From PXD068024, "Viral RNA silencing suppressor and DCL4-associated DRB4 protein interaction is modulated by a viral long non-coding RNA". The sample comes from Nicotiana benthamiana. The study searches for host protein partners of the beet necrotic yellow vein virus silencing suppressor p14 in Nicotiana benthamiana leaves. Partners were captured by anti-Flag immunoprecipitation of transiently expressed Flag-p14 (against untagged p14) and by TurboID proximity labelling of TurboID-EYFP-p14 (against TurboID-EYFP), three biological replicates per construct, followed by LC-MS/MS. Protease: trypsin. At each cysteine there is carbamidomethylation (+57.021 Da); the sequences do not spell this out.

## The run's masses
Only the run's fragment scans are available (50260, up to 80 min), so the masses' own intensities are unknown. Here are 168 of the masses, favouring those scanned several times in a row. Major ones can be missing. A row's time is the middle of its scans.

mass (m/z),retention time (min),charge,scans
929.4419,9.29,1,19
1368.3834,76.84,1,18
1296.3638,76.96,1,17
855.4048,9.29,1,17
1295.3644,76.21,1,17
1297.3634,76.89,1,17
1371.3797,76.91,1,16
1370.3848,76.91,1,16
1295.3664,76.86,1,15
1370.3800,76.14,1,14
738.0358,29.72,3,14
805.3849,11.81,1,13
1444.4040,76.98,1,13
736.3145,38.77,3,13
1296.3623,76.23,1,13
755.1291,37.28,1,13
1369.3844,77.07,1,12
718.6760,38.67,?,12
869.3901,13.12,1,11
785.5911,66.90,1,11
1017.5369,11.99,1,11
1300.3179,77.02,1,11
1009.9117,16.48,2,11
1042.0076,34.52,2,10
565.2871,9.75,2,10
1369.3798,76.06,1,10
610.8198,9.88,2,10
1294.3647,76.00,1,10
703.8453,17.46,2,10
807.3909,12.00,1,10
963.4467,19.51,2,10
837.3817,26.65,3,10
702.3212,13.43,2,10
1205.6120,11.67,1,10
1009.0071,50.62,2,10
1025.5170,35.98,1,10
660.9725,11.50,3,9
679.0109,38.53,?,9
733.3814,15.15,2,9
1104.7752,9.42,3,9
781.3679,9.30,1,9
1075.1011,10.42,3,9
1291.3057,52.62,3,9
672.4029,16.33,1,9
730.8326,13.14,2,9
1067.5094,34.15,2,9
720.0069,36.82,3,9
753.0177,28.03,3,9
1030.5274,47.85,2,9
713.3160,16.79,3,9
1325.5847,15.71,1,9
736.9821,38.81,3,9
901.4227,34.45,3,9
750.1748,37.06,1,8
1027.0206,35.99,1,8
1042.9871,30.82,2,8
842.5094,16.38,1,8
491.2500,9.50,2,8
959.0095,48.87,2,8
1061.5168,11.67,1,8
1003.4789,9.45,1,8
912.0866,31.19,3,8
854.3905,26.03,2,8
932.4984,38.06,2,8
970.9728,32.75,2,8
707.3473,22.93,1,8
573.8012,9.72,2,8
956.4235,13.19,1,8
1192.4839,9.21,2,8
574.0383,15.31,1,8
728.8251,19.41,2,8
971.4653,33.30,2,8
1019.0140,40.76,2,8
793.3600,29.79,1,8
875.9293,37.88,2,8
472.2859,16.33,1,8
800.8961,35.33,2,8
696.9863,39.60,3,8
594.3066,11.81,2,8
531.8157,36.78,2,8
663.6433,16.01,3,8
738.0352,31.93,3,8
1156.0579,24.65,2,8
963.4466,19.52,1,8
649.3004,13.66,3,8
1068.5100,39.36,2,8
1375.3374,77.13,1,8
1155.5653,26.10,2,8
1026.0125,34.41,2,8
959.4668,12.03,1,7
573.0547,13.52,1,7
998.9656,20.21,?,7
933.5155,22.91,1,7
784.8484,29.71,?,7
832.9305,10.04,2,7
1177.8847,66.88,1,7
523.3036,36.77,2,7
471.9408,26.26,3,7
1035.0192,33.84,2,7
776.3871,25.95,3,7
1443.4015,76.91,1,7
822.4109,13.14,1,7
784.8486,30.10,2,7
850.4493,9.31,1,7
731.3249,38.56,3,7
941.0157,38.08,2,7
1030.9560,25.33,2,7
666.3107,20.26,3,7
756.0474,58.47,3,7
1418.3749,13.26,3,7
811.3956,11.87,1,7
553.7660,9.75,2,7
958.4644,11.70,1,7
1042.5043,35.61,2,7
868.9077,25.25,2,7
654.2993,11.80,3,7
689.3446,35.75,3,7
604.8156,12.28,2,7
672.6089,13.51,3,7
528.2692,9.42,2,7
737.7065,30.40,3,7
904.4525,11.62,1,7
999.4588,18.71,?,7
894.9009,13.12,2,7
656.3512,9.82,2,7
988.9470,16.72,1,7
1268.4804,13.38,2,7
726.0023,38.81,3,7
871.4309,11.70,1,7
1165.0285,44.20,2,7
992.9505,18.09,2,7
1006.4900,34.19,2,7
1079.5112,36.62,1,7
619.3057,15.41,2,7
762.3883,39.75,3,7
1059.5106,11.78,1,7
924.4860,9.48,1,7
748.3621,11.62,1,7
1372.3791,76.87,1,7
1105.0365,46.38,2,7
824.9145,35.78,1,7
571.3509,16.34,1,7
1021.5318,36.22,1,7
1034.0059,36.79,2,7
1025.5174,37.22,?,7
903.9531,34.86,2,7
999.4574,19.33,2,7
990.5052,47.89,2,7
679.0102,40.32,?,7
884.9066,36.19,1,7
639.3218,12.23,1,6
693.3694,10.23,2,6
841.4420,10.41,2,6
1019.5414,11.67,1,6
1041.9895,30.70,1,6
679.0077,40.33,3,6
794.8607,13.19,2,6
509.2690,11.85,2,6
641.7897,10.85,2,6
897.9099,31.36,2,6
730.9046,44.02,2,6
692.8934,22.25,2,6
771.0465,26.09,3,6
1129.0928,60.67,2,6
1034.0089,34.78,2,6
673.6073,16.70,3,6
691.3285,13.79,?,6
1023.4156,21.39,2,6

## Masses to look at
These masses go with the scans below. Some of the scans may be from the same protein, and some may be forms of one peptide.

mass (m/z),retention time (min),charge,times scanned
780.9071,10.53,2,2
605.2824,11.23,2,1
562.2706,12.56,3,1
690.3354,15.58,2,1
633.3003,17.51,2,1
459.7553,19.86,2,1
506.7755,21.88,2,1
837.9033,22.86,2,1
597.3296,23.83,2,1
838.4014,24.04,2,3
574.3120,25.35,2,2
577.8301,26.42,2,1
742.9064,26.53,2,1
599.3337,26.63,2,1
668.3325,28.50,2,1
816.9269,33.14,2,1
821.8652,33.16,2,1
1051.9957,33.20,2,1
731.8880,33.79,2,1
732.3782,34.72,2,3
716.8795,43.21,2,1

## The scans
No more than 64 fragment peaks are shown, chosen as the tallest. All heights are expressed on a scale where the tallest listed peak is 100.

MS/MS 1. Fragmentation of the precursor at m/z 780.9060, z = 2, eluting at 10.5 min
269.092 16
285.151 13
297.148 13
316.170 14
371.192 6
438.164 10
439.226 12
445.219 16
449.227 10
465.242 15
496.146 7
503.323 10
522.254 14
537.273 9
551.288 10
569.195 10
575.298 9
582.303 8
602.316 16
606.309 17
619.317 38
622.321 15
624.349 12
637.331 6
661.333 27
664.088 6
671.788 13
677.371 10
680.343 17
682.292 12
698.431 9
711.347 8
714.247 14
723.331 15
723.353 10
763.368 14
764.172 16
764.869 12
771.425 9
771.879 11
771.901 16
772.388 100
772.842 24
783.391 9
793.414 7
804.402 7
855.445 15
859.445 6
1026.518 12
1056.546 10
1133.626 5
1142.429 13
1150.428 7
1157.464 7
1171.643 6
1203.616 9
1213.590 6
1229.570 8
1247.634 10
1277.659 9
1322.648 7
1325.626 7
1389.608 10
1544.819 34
Labelled peaks: -
Shortlist: none found

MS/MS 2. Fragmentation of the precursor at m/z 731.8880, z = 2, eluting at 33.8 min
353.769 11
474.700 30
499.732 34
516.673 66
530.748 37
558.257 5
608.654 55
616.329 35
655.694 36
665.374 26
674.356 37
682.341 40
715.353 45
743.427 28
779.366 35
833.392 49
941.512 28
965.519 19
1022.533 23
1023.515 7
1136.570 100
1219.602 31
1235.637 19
Labelled peaks: 965.519 y8; 1022.533 y9 +G; 1136.570 y10 +N; 1235.637 y11 +V; 682.341 y13^2 +AG; 1219.602 b12
Shortlist:
1. VAGVNGGFFELQPK (probable)
Protein: Phenylalanine ammonia-lyase (TPA1, P25872, Nicotiana tabacum) (or a close relative)

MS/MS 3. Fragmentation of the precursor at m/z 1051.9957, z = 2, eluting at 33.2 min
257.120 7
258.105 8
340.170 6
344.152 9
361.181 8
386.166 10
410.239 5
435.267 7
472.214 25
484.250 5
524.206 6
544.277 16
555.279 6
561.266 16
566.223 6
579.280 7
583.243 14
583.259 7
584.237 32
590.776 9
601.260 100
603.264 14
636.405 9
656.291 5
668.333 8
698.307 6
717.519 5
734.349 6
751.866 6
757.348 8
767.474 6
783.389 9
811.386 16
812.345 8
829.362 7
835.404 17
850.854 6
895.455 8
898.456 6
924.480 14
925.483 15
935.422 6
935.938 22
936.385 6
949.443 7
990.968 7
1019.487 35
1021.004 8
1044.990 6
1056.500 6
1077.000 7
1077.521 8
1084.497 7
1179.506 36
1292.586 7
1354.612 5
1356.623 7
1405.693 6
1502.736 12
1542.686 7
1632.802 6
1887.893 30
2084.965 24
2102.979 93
Labelled peaks: 544.277 y4; 835.404 y6 +YQ; 1019.487 y8 +PS; 1179.506 y9 +C; 1292.586 y10 +L; 1405.693 y11 +L; 1502.736 y12 +P; 751.866 y12^2; 1887.893 y15 +QQE; 344.152 b3 +SQQ; 472.214 b4 +Q; 601.260 b5 +E; 698.307 b6 +P; 811.386 b7 +L; 924.480 b8 +L; 1084.497 b9 +C; 935.938 y15-NH3^2; 583.243 b5-H2O; 584.237 b5-NH3; 1542.686 b13-NH3; 2102.979 precursor; 386.166 int(QQE); 925.483 b8 M+1
Shortlist:
1. SQQQEPLLCPSYQSYFK (secure)

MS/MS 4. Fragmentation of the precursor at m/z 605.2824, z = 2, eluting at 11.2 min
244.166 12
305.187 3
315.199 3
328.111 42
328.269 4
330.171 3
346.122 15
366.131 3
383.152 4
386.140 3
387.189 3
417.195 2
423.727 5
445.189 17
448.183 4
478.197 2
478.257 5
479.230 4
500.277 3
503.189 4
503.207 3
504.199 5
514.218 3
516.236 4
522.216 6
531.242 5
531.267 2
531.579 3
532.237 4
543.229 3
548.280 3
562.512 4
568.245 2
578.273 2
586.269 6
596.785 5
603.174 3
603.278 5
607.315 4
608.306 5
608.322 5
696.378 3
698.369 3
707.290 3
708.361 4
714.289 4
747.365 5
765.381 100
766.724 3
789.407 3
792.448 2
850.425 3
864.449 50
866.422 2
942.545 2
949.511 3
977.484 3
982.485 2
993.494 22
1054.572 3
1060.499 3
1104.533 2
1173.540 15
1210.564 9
Labelled peaks: 244.166 y2 +PK; 315.199 y3 +A; 478.257 y4 +Y; 607.315 y5 +E; 708.361 y6 +T; 765.381 y7 +G; 864.449 y8 +V; 993.494 y9 +E; 346.122 b3 +DTE; 445.189 b4 +V; 747.365 y7-H2O; 423.727 y8-H2O^2; 328.111 b3-H2O; 714.289 b7-H2O; 387.189 int(TEVG)
Shortlist:
1. DTEVGTEYAPK (secure)
Protein: Aquaporin PIP2 1 (LOC107785545, A0A0A8WJH5, Nicotiana tabacum)

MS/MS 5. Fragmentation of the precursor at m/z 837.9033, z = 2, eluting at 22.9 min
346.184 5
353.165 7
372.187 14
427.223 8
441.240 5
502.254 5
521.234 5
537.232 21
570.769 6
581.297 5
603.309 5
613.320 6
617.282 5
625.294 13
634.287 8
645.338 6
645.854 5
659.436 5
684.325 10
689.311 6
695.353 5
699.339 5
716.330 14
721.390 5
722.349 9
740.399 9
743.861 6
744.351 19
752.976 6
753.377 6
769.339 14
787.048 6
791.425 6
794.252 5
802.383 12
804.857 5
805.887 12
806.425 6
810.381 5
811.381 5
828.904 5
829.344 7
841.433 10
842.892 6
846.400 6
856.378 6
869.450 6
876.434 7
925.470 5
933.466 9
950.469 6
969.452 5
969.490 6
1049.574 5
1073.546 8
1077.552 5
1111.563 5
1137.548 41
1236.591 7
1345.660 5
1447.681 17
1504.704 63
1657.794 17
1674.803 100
Labelled peaks: 722.349 y6; 1236.591 y11; 1447.681 y13 +PN; 1504.704 y14 +G; 802.383 y15^2 +V; 625.294 b7; 634.287 y5-NH3; 828.904 precursor-H2O^2; 1674.803 precursor
Shortlist:
1. AVGPNGETLNAEEAFR (probable)
Protein: Phenylalanine ammonia-lyase (TPA1, P25872, Nicotiana tabacum) (or a close relative)

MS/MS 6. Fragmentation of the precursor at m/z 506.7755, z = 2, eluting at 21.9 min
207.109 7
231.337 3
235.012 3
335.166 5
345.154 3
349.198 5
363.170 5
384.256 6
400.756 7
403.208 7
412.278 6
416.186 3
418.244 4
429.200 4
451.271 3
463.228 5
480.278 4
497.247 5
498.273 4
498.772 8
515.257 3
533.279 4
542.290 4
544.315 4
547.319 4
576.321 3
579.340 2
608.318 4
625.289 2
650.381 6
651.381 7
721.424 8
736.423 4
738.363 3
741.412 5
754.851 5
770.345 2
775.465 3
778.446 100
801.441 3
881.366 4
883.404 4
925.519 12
Labelled peaks: 480.278 y4; 579.340 y5 +V; 650.381 y6 +A; 721.424 y7 +A; 778.446 y8 +G; 925.519 y9 +F; 363.170 b4; 533.279 b6 +AV; 345.154 b4-H2O; 416.186 b5-H2O; 515.257 b6-H2O; 207.109 a2; 498.273 precursor-NH3^2
Shortlist:
1. SFGAAVIYGK (secure)
Protein: Aquaporin PIP2 1 (LOC107785545, A0A0A8WJH5, Nicotiana tabacum)

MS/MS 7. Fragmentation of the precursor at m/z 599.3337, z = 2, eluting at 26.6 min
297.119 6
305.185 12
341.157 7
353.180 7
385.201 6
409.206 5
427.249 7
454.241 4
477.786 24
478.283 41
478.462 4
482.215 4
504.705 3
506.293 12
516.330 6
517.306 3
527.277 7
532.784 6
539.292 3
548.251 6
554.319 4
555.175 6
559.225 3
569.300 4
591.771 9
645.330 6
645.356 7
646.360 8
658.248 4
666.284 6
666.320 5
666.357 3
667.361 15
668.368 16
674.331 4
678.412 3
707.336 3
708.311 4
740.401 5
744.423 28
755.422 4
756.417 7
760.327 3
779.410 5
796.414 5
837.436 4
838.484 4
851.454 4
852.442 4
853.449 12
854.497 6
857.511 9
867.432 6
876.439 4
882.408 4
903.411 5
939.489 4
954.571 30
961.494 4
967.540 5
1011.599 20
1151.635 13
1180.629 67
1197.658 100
Labelled peaks: 645.356 y6; 744.423 y7 +V; 857.511 y8 +I; 954.571 y9 +P; 477.786 y9^2; 1011.599 y10 +G; 506.293 y10^2; 341.157 b3 +WGP; 454.241 b4 +I; 867.432 b8; 1197.658 precursor
Shortlist:
1. WGPIVEQGALK (secure)
Protein: WD-40 repeat-containing protein MSI4-like (LOC104249793, A0A1U7YKH2, Nicotiana sylvestris)

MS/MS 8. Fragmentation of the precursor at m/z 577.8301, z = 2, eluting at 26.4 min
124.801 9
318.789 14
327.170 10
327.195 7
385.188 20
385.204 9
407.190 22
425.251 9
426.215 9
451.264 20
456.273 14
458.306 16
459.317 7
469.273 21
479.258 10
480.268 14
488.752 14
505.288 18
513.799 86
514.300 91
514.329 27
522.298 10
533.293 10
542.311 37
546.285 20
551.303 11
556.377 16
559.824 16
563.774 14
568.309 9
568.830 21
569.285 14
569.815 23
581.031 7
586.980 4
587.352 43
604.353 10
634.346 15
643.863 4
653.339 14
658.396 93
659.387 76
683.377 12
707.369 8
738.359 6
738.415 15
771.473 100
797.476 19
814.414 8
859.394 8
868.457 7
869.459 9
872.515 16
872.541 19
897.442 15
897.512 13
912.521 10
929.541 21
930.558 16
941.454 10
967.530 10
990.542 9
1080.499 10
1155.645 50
Labelled peaks: 458.306 y4; 587.352 y5 +E; 658.396 y6 +A; 771.473 y7 +I; 872.515 y8 +T; 929.541 y9 +G; 513.799 y10^2 +P; 542.311 y11^2 +G; 568.309 b7; 912.521 y9-NH3; 456.273 y9-H2O^2; 505.288 y10-NH3^2; 479.258 b6-H2O; 568.830 precursor-H2O^2; 514.300 y10^2 M+1
Shortlist:
1. AGPGTIAEAVIR (secure)
Protein: Probable monogalactosyldiacylglycerol synthase, chloroplastic (MGD A, Q9FZL3, Nicotiana tabacum)

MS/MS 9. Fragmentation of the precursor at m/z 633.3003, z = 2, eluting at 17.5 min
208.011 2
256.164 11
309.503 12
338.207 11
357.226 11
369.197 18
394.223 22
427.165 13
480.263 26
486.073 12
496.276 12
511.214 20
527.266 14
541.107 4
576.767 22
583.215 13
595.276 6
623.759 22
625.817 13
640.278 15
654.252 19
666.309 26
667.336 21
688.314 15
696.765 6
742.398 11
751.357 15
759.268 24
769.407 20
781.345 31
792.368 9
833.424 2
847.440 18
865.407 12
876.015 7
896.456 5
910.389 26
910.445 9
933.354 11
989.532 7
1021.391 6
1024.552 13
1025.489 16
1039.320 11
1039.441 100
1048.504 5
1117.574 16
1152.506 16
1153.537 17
Labelled peaks: 480.263 y4; 595.276 y5 +D; 666.309 y6 +A; 781.345 y7 +D; 910.389 y8 +E; 1039.441 y9 +E; 1152.506 y10 +I; 576.767 y10^2; 511.214 y9-H2O^2; 338.207 b3-H2O
Shortlist:
1. LIEEDADSFAR (secure)
Protein: Cingulin-like protein 1 (LOC104241661, A0A1U7Y6N7, Nicotiana sylvestris)

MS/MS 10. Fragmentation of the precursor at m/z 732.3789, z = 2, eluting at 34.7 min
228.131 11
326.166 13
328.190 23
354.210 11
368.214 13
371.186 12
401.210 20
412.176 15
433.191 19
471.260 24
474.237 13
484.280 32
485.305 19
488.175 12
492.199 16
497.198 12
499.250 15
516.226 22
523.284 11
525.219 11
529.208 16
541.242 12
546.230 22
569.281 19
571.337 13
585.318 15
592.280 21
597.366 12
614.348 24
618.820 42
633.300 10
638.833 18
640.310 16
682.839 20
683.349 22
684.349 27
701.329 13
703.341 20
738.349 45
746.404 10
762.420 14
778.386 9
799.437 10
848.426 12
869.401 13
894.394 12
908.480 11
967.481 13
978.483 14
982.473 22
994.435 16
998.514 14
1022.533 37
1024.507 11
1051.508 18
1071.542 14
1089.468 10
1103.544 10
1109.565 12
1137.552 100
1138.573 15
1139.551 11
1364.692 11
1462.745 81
Relative to scan 2, the neutral mass is about 0.98 Da heavier. Recurring here: scan 2's y9. Shifted by that mass, divided by the ion's charge: scan 2's y10 to 1137.552, y13^2 to 682.839.
Labelled peaks: 485.305 y4; 614.348 y5 +E; 908.480 y7 +FF; 1022.533 y9 +GG; 1137.552 y10 +N[+0.9840]; 569.281 y10^2; 618.820 y11^2 +V; 1364.692 y13 +AG; 682.839 y13^2; 228.131 b3 +VAG; 499.250 b6 +VN[+0.9840]G; 703.341 b8 +GF; 354.210 y3-H2O
Shortlist:
1. VAGVN[+0.9840]GGFFELQPK (secure)
Protein: Phenylalanine ammonia-lyase (TPA1, P25872, Nicotiana tabacum) (or a close relative)

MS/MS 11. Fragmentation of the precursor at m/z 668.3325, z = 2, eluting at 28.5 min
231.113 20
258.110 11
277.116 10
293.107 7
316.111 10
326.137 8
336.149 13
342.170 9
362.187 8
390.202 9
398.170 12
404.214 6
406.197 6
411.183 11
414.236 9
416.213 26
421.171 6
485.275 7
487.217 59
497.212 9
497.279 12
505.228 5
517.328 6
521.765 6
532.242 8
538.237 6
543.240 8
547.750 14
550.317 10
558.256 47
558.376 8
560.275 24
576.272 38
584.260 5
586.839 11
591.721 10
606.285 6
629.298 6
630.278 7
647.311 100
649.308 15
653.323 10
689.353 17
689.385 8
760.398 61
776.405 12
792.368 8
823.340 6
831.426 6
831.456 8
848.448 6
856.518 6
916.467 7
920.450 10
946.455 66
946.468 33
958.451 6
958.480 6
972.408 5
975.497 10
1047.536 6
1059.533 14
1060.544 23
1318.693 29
Labelled peaks: 560.275 y5; 647.311 y6 +S; 760.398 y7 +L; 831.426 y8 +A; 416.213 y8^2; 946.455 y9 +D; 1059.533 y10 +L; 277.116 b2 +EF; 390.202 b3 +L; 505.228 b4 +D; 576.272 b5 +A; 689.353 b6 +L; 975.497 b9 +SQA; 629.298 y6-H2O; 630.278 y6-NH3; 521.765 y10-NH3^2; 487.217 b4-H2O; 558.256 b5-H2O; 958.451 b9-NH3; 258.110 int(AGE)
Shortlist:
1. EFLDALSQAGER (secure)
Protein: Thioredoxin-like 2, chloroplastic (LOC104233759, A0A1U7X027, Nicotiana sylvestris)

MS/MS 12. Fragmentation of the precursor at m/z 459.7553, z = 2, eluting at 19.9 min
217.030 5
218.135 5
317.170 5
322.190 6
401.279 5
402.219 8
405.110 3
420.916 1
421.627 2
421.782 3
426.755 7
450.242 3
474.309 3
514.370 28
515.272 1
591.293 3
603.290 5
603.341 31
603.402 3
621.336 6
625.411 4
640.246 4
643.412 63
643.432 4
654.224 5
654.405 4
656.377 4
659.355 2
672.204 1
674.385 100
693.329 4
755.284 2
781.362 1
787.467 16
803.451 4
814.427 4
Labelled peaks: 474.309 y4; 603.341 y5 +E; 674.385 y6 +A; 787.467 y7 +I; 656.377 y6-H2O
Shortlist:
1. MIAELVSR (secure)
Protein: COBW domain-containing protein 1-like (LOC104239816, A0A1U7XPN0, Nicotiana sylvestris)

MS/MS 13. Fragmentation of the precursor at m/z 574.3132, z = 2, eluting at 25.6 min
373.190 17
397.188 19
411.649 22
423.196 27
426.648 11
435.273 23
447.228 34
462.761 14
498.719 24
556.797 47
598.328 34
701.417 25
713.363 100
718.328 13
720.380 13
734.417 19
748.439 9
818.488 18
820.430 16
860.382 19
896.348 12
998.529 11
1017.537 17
Labelled peaks: 435.273 y3 +LFR; 734.417 y6 +ALD; 598.328 b6; 713.363 b7 +D; 397.188 b4-NH3
Shortlist:
1. GREAALDLFR (uncertain)
2. GREAALDIFR (uncertain)
I/L variants: identical fragment masses.
Protein: Uncharacterized protein LOC104224534 (LOC104224534, A0A1U7WIP0, Nicotiana sylvestris)

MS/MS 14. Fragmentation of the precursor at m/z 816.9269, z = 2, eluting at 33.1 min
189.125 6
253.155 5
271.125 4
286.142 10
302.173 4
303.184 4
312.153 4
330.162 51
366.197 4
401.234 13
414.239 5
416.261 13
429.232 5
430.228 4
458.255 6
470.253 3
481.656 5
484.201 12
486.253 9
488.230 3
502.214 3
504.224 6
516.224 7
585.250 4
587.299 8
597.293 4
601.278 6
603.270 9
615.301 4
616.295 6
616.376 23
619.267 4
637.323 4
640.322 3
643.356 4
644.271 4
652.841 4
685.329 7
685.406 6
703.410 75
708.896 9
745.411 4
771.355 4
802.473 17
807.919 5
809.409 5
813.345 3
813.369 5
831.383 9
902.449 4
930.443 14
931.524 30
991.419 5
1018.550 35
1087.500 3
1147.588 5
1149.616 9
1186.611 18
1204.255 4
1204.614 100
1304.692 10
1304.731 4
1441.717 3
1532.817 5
Labelled peaks: 416.261 y3 +IQR; 616.376 y5 +SL; 703.410 y6 +S; 802.473 y7 +V; 931.524 y8 +E; 1018.550 y9 +S; 1147.588 y10 +E; 1204.614 y11 +G; 708.896 y13^2 +LV; 330.162 b3 +TDL; 429.232 b4 +V; 486.253 b5 +G; 615.301 b6 +E; 831.383 b8 +SE; 930.443 b9 +V; 685.406 y6-H2O; 1186.611 y11-H2O; 312.153 b3-H2O; 597.293 b6-H2O; 813.369 b8-H2O; 1441.717 b14-NH3; 302.173 a3; 587.299 a6; 902.449 a9; 807.919 precursor-H2O^2
Shortlist:
1. TDLVGESEVSSLIQR (secure)
Protein: COBW domain-containing protein 1-like (LOC104239816, A0A1U7XPN0, Nicotiana sylvestris)

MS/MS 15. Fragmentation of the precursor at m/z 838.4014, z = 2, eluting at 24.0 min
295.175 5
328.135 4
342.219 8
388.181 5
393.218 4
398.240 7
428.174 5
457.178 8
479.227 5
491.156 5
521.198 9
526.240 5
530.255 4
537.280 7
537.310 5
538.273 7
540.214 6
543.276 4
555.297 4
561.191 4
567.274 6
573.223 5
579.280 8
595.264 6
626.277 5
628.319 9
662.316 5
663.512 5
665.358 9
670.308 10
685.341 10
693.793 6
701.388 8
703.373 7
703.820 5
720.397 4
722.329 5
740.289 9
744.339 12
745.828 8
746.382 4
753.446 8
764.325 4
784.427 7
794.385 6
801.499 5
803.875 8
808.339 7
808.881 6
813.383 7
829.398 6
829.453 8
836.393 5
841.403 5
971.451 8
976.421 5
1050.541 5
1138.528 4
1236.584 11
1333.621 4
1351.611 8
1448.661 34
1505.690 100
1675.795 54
Against scan 5, the neutral mass is about 1.00 Da heavier. The peaks in common include that scan's y11. Moved by the same mass: scan 5's b7 to 626.277, y13 to 1448.661, y14 to 1505.690.
Labelled peaks: 393.218 y3 +AFR; 836.393 y7; 1236.584 y11; 1351.611 y12 +N[+0.9840]; 1448.661 y13 +P; 1505.690 y14 +G; 626.277 b7; 1333.621 y12-H2O; 744.339 y14-H2O^2; 479.227 b6-H2O; 829.398 precursor-H2O^2; 1675.795 precursor
Shortlist:
1. AVGPN[+0.9840]GETLNAEEAFR (favoured)
Protein: Phenylalanine ammonia-lyase (TPA1, P25872, Nicotiana tabacum) (or a close relative), if the peptide is right

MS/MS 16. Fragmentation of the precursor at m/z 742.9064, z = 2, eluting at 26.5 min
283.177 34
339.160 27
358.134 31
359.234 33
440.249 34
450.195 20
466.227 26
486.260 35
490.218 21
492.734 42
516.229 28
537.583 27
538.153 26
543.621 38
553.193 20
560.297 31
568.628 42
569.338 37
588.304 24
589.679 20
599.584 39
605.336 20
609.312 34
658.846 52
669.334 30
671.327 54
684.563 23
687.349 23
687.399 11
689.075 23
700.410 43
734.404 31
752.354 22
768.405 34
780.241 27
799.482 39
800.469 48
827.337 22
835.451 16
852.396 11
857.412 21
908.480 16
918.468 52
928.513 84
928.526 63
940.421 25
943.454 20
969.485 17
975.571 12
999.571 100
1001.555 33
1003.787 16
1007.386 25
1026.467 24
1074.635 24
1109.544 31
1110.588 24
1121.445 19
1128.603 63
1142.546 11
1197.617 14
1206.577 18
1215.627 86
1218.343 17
Labelled peaks: 359.234 y3 +AIR; 700.410 y6 +NNI; 799.482 y7 +V; 928.526 y8 +E; 999.571 y9 +A; 1128.603 y10 +E; 1215.627 y11 +S; 486.260 b5; 1197.617 b12; 569.338 y5-NH3; 1110.588 y10-H2O; 1109.544 b11-NH3; 734.404 precursor-NH3^2
Shortlist:
1. LGVSEAEVNNIAIR (secure)
Protein: Outer envelope protein 80, chloroplastic isoform X1 (LOC104218164, A0A1U7VFQ7, Nicotiana sylvestris)

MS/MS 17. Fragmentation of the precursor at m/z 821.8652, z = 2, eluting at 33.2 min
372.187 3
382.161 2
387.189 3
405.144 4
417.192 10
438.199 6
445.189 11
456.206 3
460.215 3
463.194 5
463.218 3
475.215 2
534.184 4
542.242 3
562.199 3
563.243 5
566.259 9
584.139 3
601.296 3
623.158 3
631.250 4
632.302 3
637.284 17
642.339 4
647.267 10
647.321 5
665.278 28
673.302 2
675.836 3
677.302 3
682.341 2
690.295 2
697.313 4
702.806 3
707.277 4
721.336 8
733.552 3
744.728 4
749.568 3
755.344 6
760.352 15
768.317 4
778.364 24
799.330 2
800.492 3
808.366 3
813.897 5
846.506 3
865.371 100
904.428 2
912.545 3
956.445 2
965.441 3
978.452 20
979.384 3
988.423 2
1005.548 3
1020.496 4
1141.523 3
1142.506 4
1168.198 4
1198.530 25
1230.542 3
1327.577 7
Labelled peaks: 566.259 y4; 768.317 y6 +DS; 865.371 y7 +P; 978.452 y8 +I; 1141.523 y9 +Y; 1198.530 y10 +G; 1327.577 y11 +E; 445.189 b4; 665.278 b6 +GY; 778.364 b7 +I; 755.344 y13-H2O^2; 647.267 b6-H2O; 760.352 b7-H2O; 637.284 a6; 387.189 int(SIEG); 463.218 int(IEGY)
Shortlist:
1. N[+0.9840]SIEGYIPDSFDER (secure)
Protein: DNA-damage-repair/toleration protein DRT100-like precursor (LRR1, D2CFI9, Nicotiana tabacum)

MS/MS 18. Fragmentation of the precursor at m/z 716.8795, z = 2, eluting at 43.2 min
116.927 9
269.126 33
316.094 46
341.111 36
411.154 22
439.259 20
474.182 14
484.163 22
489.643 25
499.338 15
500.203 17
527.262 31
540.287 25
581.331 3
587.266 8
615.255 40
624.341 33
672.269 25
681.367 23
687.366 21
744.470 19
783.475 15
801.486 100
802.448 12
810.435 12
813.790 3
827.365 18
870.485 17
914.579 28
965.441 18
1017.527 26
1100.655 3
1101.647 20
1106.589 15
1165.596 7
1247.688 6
Labelled peaks: 744.470 y6; 801.486 y7 +G; 914.579 y8 +L; 1100.655 y9 +W; 1247.688 y10 +M[+15.9949]; 624.341 y10^2; 681.367 y11^2 +N; 783.475 y7-H2O; 269.126 b3-CH4SO; 316.094 b3-NH3; 615.255 b5-NH3; 672.269 b6-NH3
Shortlist:
1. ANM[+15.9949]WLGTLLIER (secure)
Protein: COBW domain-containing protein 1-like (LOC104239816, A0A1U7XPN0, Nicotiana sylvestris)

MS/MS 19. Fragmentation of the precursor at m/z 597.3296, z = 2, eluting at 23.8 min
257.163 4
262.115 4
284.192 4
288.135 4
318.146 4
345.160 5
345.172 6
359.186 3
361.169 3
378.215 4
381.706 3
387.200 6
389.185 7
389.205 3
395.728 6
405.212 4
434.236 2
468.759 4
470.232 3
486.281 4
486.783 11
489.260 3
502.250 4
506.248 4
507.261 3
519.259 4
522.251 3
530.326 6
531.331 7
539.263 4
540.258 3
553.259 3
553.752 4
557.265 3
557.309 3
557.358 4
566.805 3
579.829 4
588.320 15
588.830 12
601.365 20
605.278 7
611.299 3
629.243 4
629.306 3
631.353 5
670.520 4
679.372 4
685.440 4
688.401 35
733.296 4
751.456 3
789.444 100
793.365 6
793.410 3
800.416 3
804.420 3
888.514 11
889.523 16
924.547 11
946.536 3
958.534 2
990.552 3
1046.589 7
Labelled peaks: 530.326 y4; 601.365 y5 +A; 688.401 y6 +S; 789.444 y7 +T; 888.514 y8 +V; 1046.589 y10 +GT; 405.212 b4; 793.365 b8; 486.281 y9-H2O^2; 288.135 b3-H2O; 387.200 b4-H2O; 588.320 precursor-H2O^2; 389.205 int(TVTS)
Shortlist:
1. FGTVTSAEIIR (secure)
Protein: Peptidyl-prolyl cis-trans isomerase (LOC104232804, A0A1U7X0M9, Nicotiana sylvestris)

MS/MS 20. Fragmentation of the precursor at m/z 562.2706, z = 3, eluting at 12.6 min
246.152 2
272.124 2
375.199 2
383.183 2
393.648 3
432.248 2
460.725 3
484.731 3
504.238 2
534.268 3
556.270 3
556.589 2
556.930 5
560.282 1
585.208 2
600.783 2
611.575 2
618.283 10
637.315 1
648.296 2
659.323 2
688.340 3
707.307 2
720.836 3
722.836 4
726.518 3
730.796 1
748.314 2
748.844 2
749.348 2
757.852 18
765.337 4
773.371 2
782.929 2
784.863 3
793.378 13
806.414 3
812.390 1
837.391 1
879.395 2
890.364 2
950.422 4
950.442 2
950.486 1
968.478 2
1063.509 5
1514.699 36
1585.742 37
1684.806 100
Labelled peaks: 246.152 y2 +AR; 375.199 y3 +E; 504.238 y4 +E; 618.283 y5 +N; 383.183 y6^2 +F; 879.395 y7 +N; 950.442 y8 +A; 1063.509 y9 +I; 600.783 y10^2 +H; 1514.699 y13 +AEN; 757.852 y13^2; 1585.742 y14 +A; 793.378 y14^2; 806.414 b8; 460.725 b9^2 +N; 534.268 b10^2 +F; 748.314 y6-NH3; 748.844 y13-H2O^2; 749.348 y13-NH3^2; 784.863 y14-NH3^2; 556.270 precursor-H2O^3; 556.589 precursor-NH3^3; 1684.806 precursor; 272.124 int(AAE)
Shortlist:
1. VAAENHIANFNEEAR (secure)
Protein: WD-40 repeat-containing protein MSI4-like (LOC104249793, A0A1U7YKH2, Nicotiana sylvestris)

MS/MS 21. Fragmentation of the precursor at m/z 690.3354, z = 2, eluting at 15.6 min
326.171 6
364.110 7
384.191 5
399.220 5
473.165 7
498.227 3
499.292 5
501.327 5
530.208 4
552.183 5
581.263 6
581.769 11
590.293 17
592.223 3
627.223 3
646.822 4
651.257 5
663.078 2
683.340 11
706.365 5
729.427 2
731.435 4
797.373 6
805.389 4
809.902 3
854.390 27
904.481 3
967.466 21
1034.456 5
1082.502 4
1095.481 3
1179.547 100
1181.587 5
Labelled peaks: 797.373 y6; 854.390 y7 +G; 967.466 y8 +L; 1082.502 y9 +D; 1179.547 y10 +P; 646.822 y11^2 +L; 581.769 y10-NH3^2; 326.171 int(LPD)
Shortlist:
1. SLPDLGDEDYKK (secure)
Protein: glucose-6-phosphate 1-epimerase (LOC104241468, A0A1U7XRL8, Nicotiana sylvestris)

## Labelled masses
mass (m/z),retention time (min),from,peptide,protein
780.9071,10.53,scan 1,unassigned,-
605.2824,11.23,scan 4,DTEVGTEYAPK,Aquaporin PIP2 1 (A0A0A8WJH5)
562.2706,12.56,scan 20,VAAENHIANFNEEAR,WD-40 repeat-containing protein MSI4-like (A0A1U7YKH2)
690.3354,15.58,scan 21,SLPDLGDEDYKK,glucose-6-phosphate 1-epimerase (A0A1U7XRL8)
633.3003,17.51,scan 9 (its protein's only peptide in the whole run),LIEEDADSFAR,Cingulin-like protein 1 (A0A1U7Y6N7) (rests on one peptide)
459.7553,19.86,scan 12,MIAELVSR,COBW domain-containing protein 1-like (A0A1U7XPN0)
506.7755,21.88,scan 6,SFGAAVIYGK,Aquaporin PIP2 1 (A0A0A8WJH5)
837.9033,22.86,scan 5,AVGPNGETLNAEEAFR,TPA1 (or a close relative)
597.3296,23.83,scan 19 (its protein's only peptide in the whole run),FGTVTSAEIIR,Peptidyl-prolyl cis-trans isomerase (A0A1U7X0M9) (rests on one peptide)
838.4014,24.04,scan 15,AVGPN[+0.9840]GETLNAEEAFR (uncertain),"TPA1 (or a close relative), if the peptide is right"
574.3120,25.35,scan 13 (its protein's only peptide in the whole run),GREAALDLFR (I or L uncertain),Uncharacterized protein LOC104224534 (A0A1U7WIP0) (rests on one peptide)
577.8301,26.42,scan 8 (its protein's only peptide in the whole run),AGPGTIAEAVIR,MGD A (rests on one peptide)
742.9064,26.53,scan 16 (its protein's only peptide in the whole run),LGVSEAEVNNIAIR,"Outer envelope protein 80, chloroplastic isoform X1 (A0A1U7VFQ7) (rests on one peptide)"
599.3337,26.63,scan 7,WGPIVEQGALK,WD-40 repeat-containing protein MSI4-like (A0A1U7YKH2)
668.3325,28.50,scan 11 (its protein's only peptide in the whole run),EFLDALSQAGER,"Thioredoxin-like 2, chloroplastic (A0A1U7X027) (rests on one peptide)"
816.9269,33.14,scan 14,TDLVGESEVSSLIQR,COBW domain-containing protein 1-like (A0A1U7XPN0)
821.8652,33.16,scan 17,N[+0.9840]SIEGYIPDSFDER,LRR1
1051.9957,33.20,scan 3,SQQQEPLLCPSYQSYFK,-
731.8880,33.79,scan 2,VAGVNGGFFELQPK,TPA1 (or a close relative)
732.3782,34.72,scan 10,VAGVN[+0.9840]GGFFELQPK,TPA1 (or a close relative)
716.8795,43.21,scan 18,ANM[+15.9949]WLGTLLIER,COBW domain-containing protein 1-like (A0A1U7XPN0)

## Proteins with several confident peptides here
- Scans 2, 5 and 10: 2 peptides of Phenylalanine ammonia-lyase (TPA1, P25872, Nicotiana tabacum). These scans cover residues 223-252 of its 715 residues. Each could also come from a close relative. Scan 15 may belong here too.
- Scans 4 and 6: 2 peptides of Aquaporin PIP2 1 (LOC107785545, A0A0A8WJH5, Nicotiana tabacum). These scans cover residues 12-22 and 238-247 of its 291 residues.
- Scans 7 and 20: 2 peptides of WD-40 repeat-containing protein MSI4-like (LOC104249793, A0A1U7YKH2, Nicotiana sylvestris). These scans cover residues 79-89 and 120-134 of its 491 residues.
- Scans 12, 14 and 18: 3 peptides of COBW domain-containing protein 1-like (LOC104239816, A0A1U7XPN0, Nicotiana sylvestris). These scans cover residues 172-179, 259-273 and 378-389 of its 457 residues.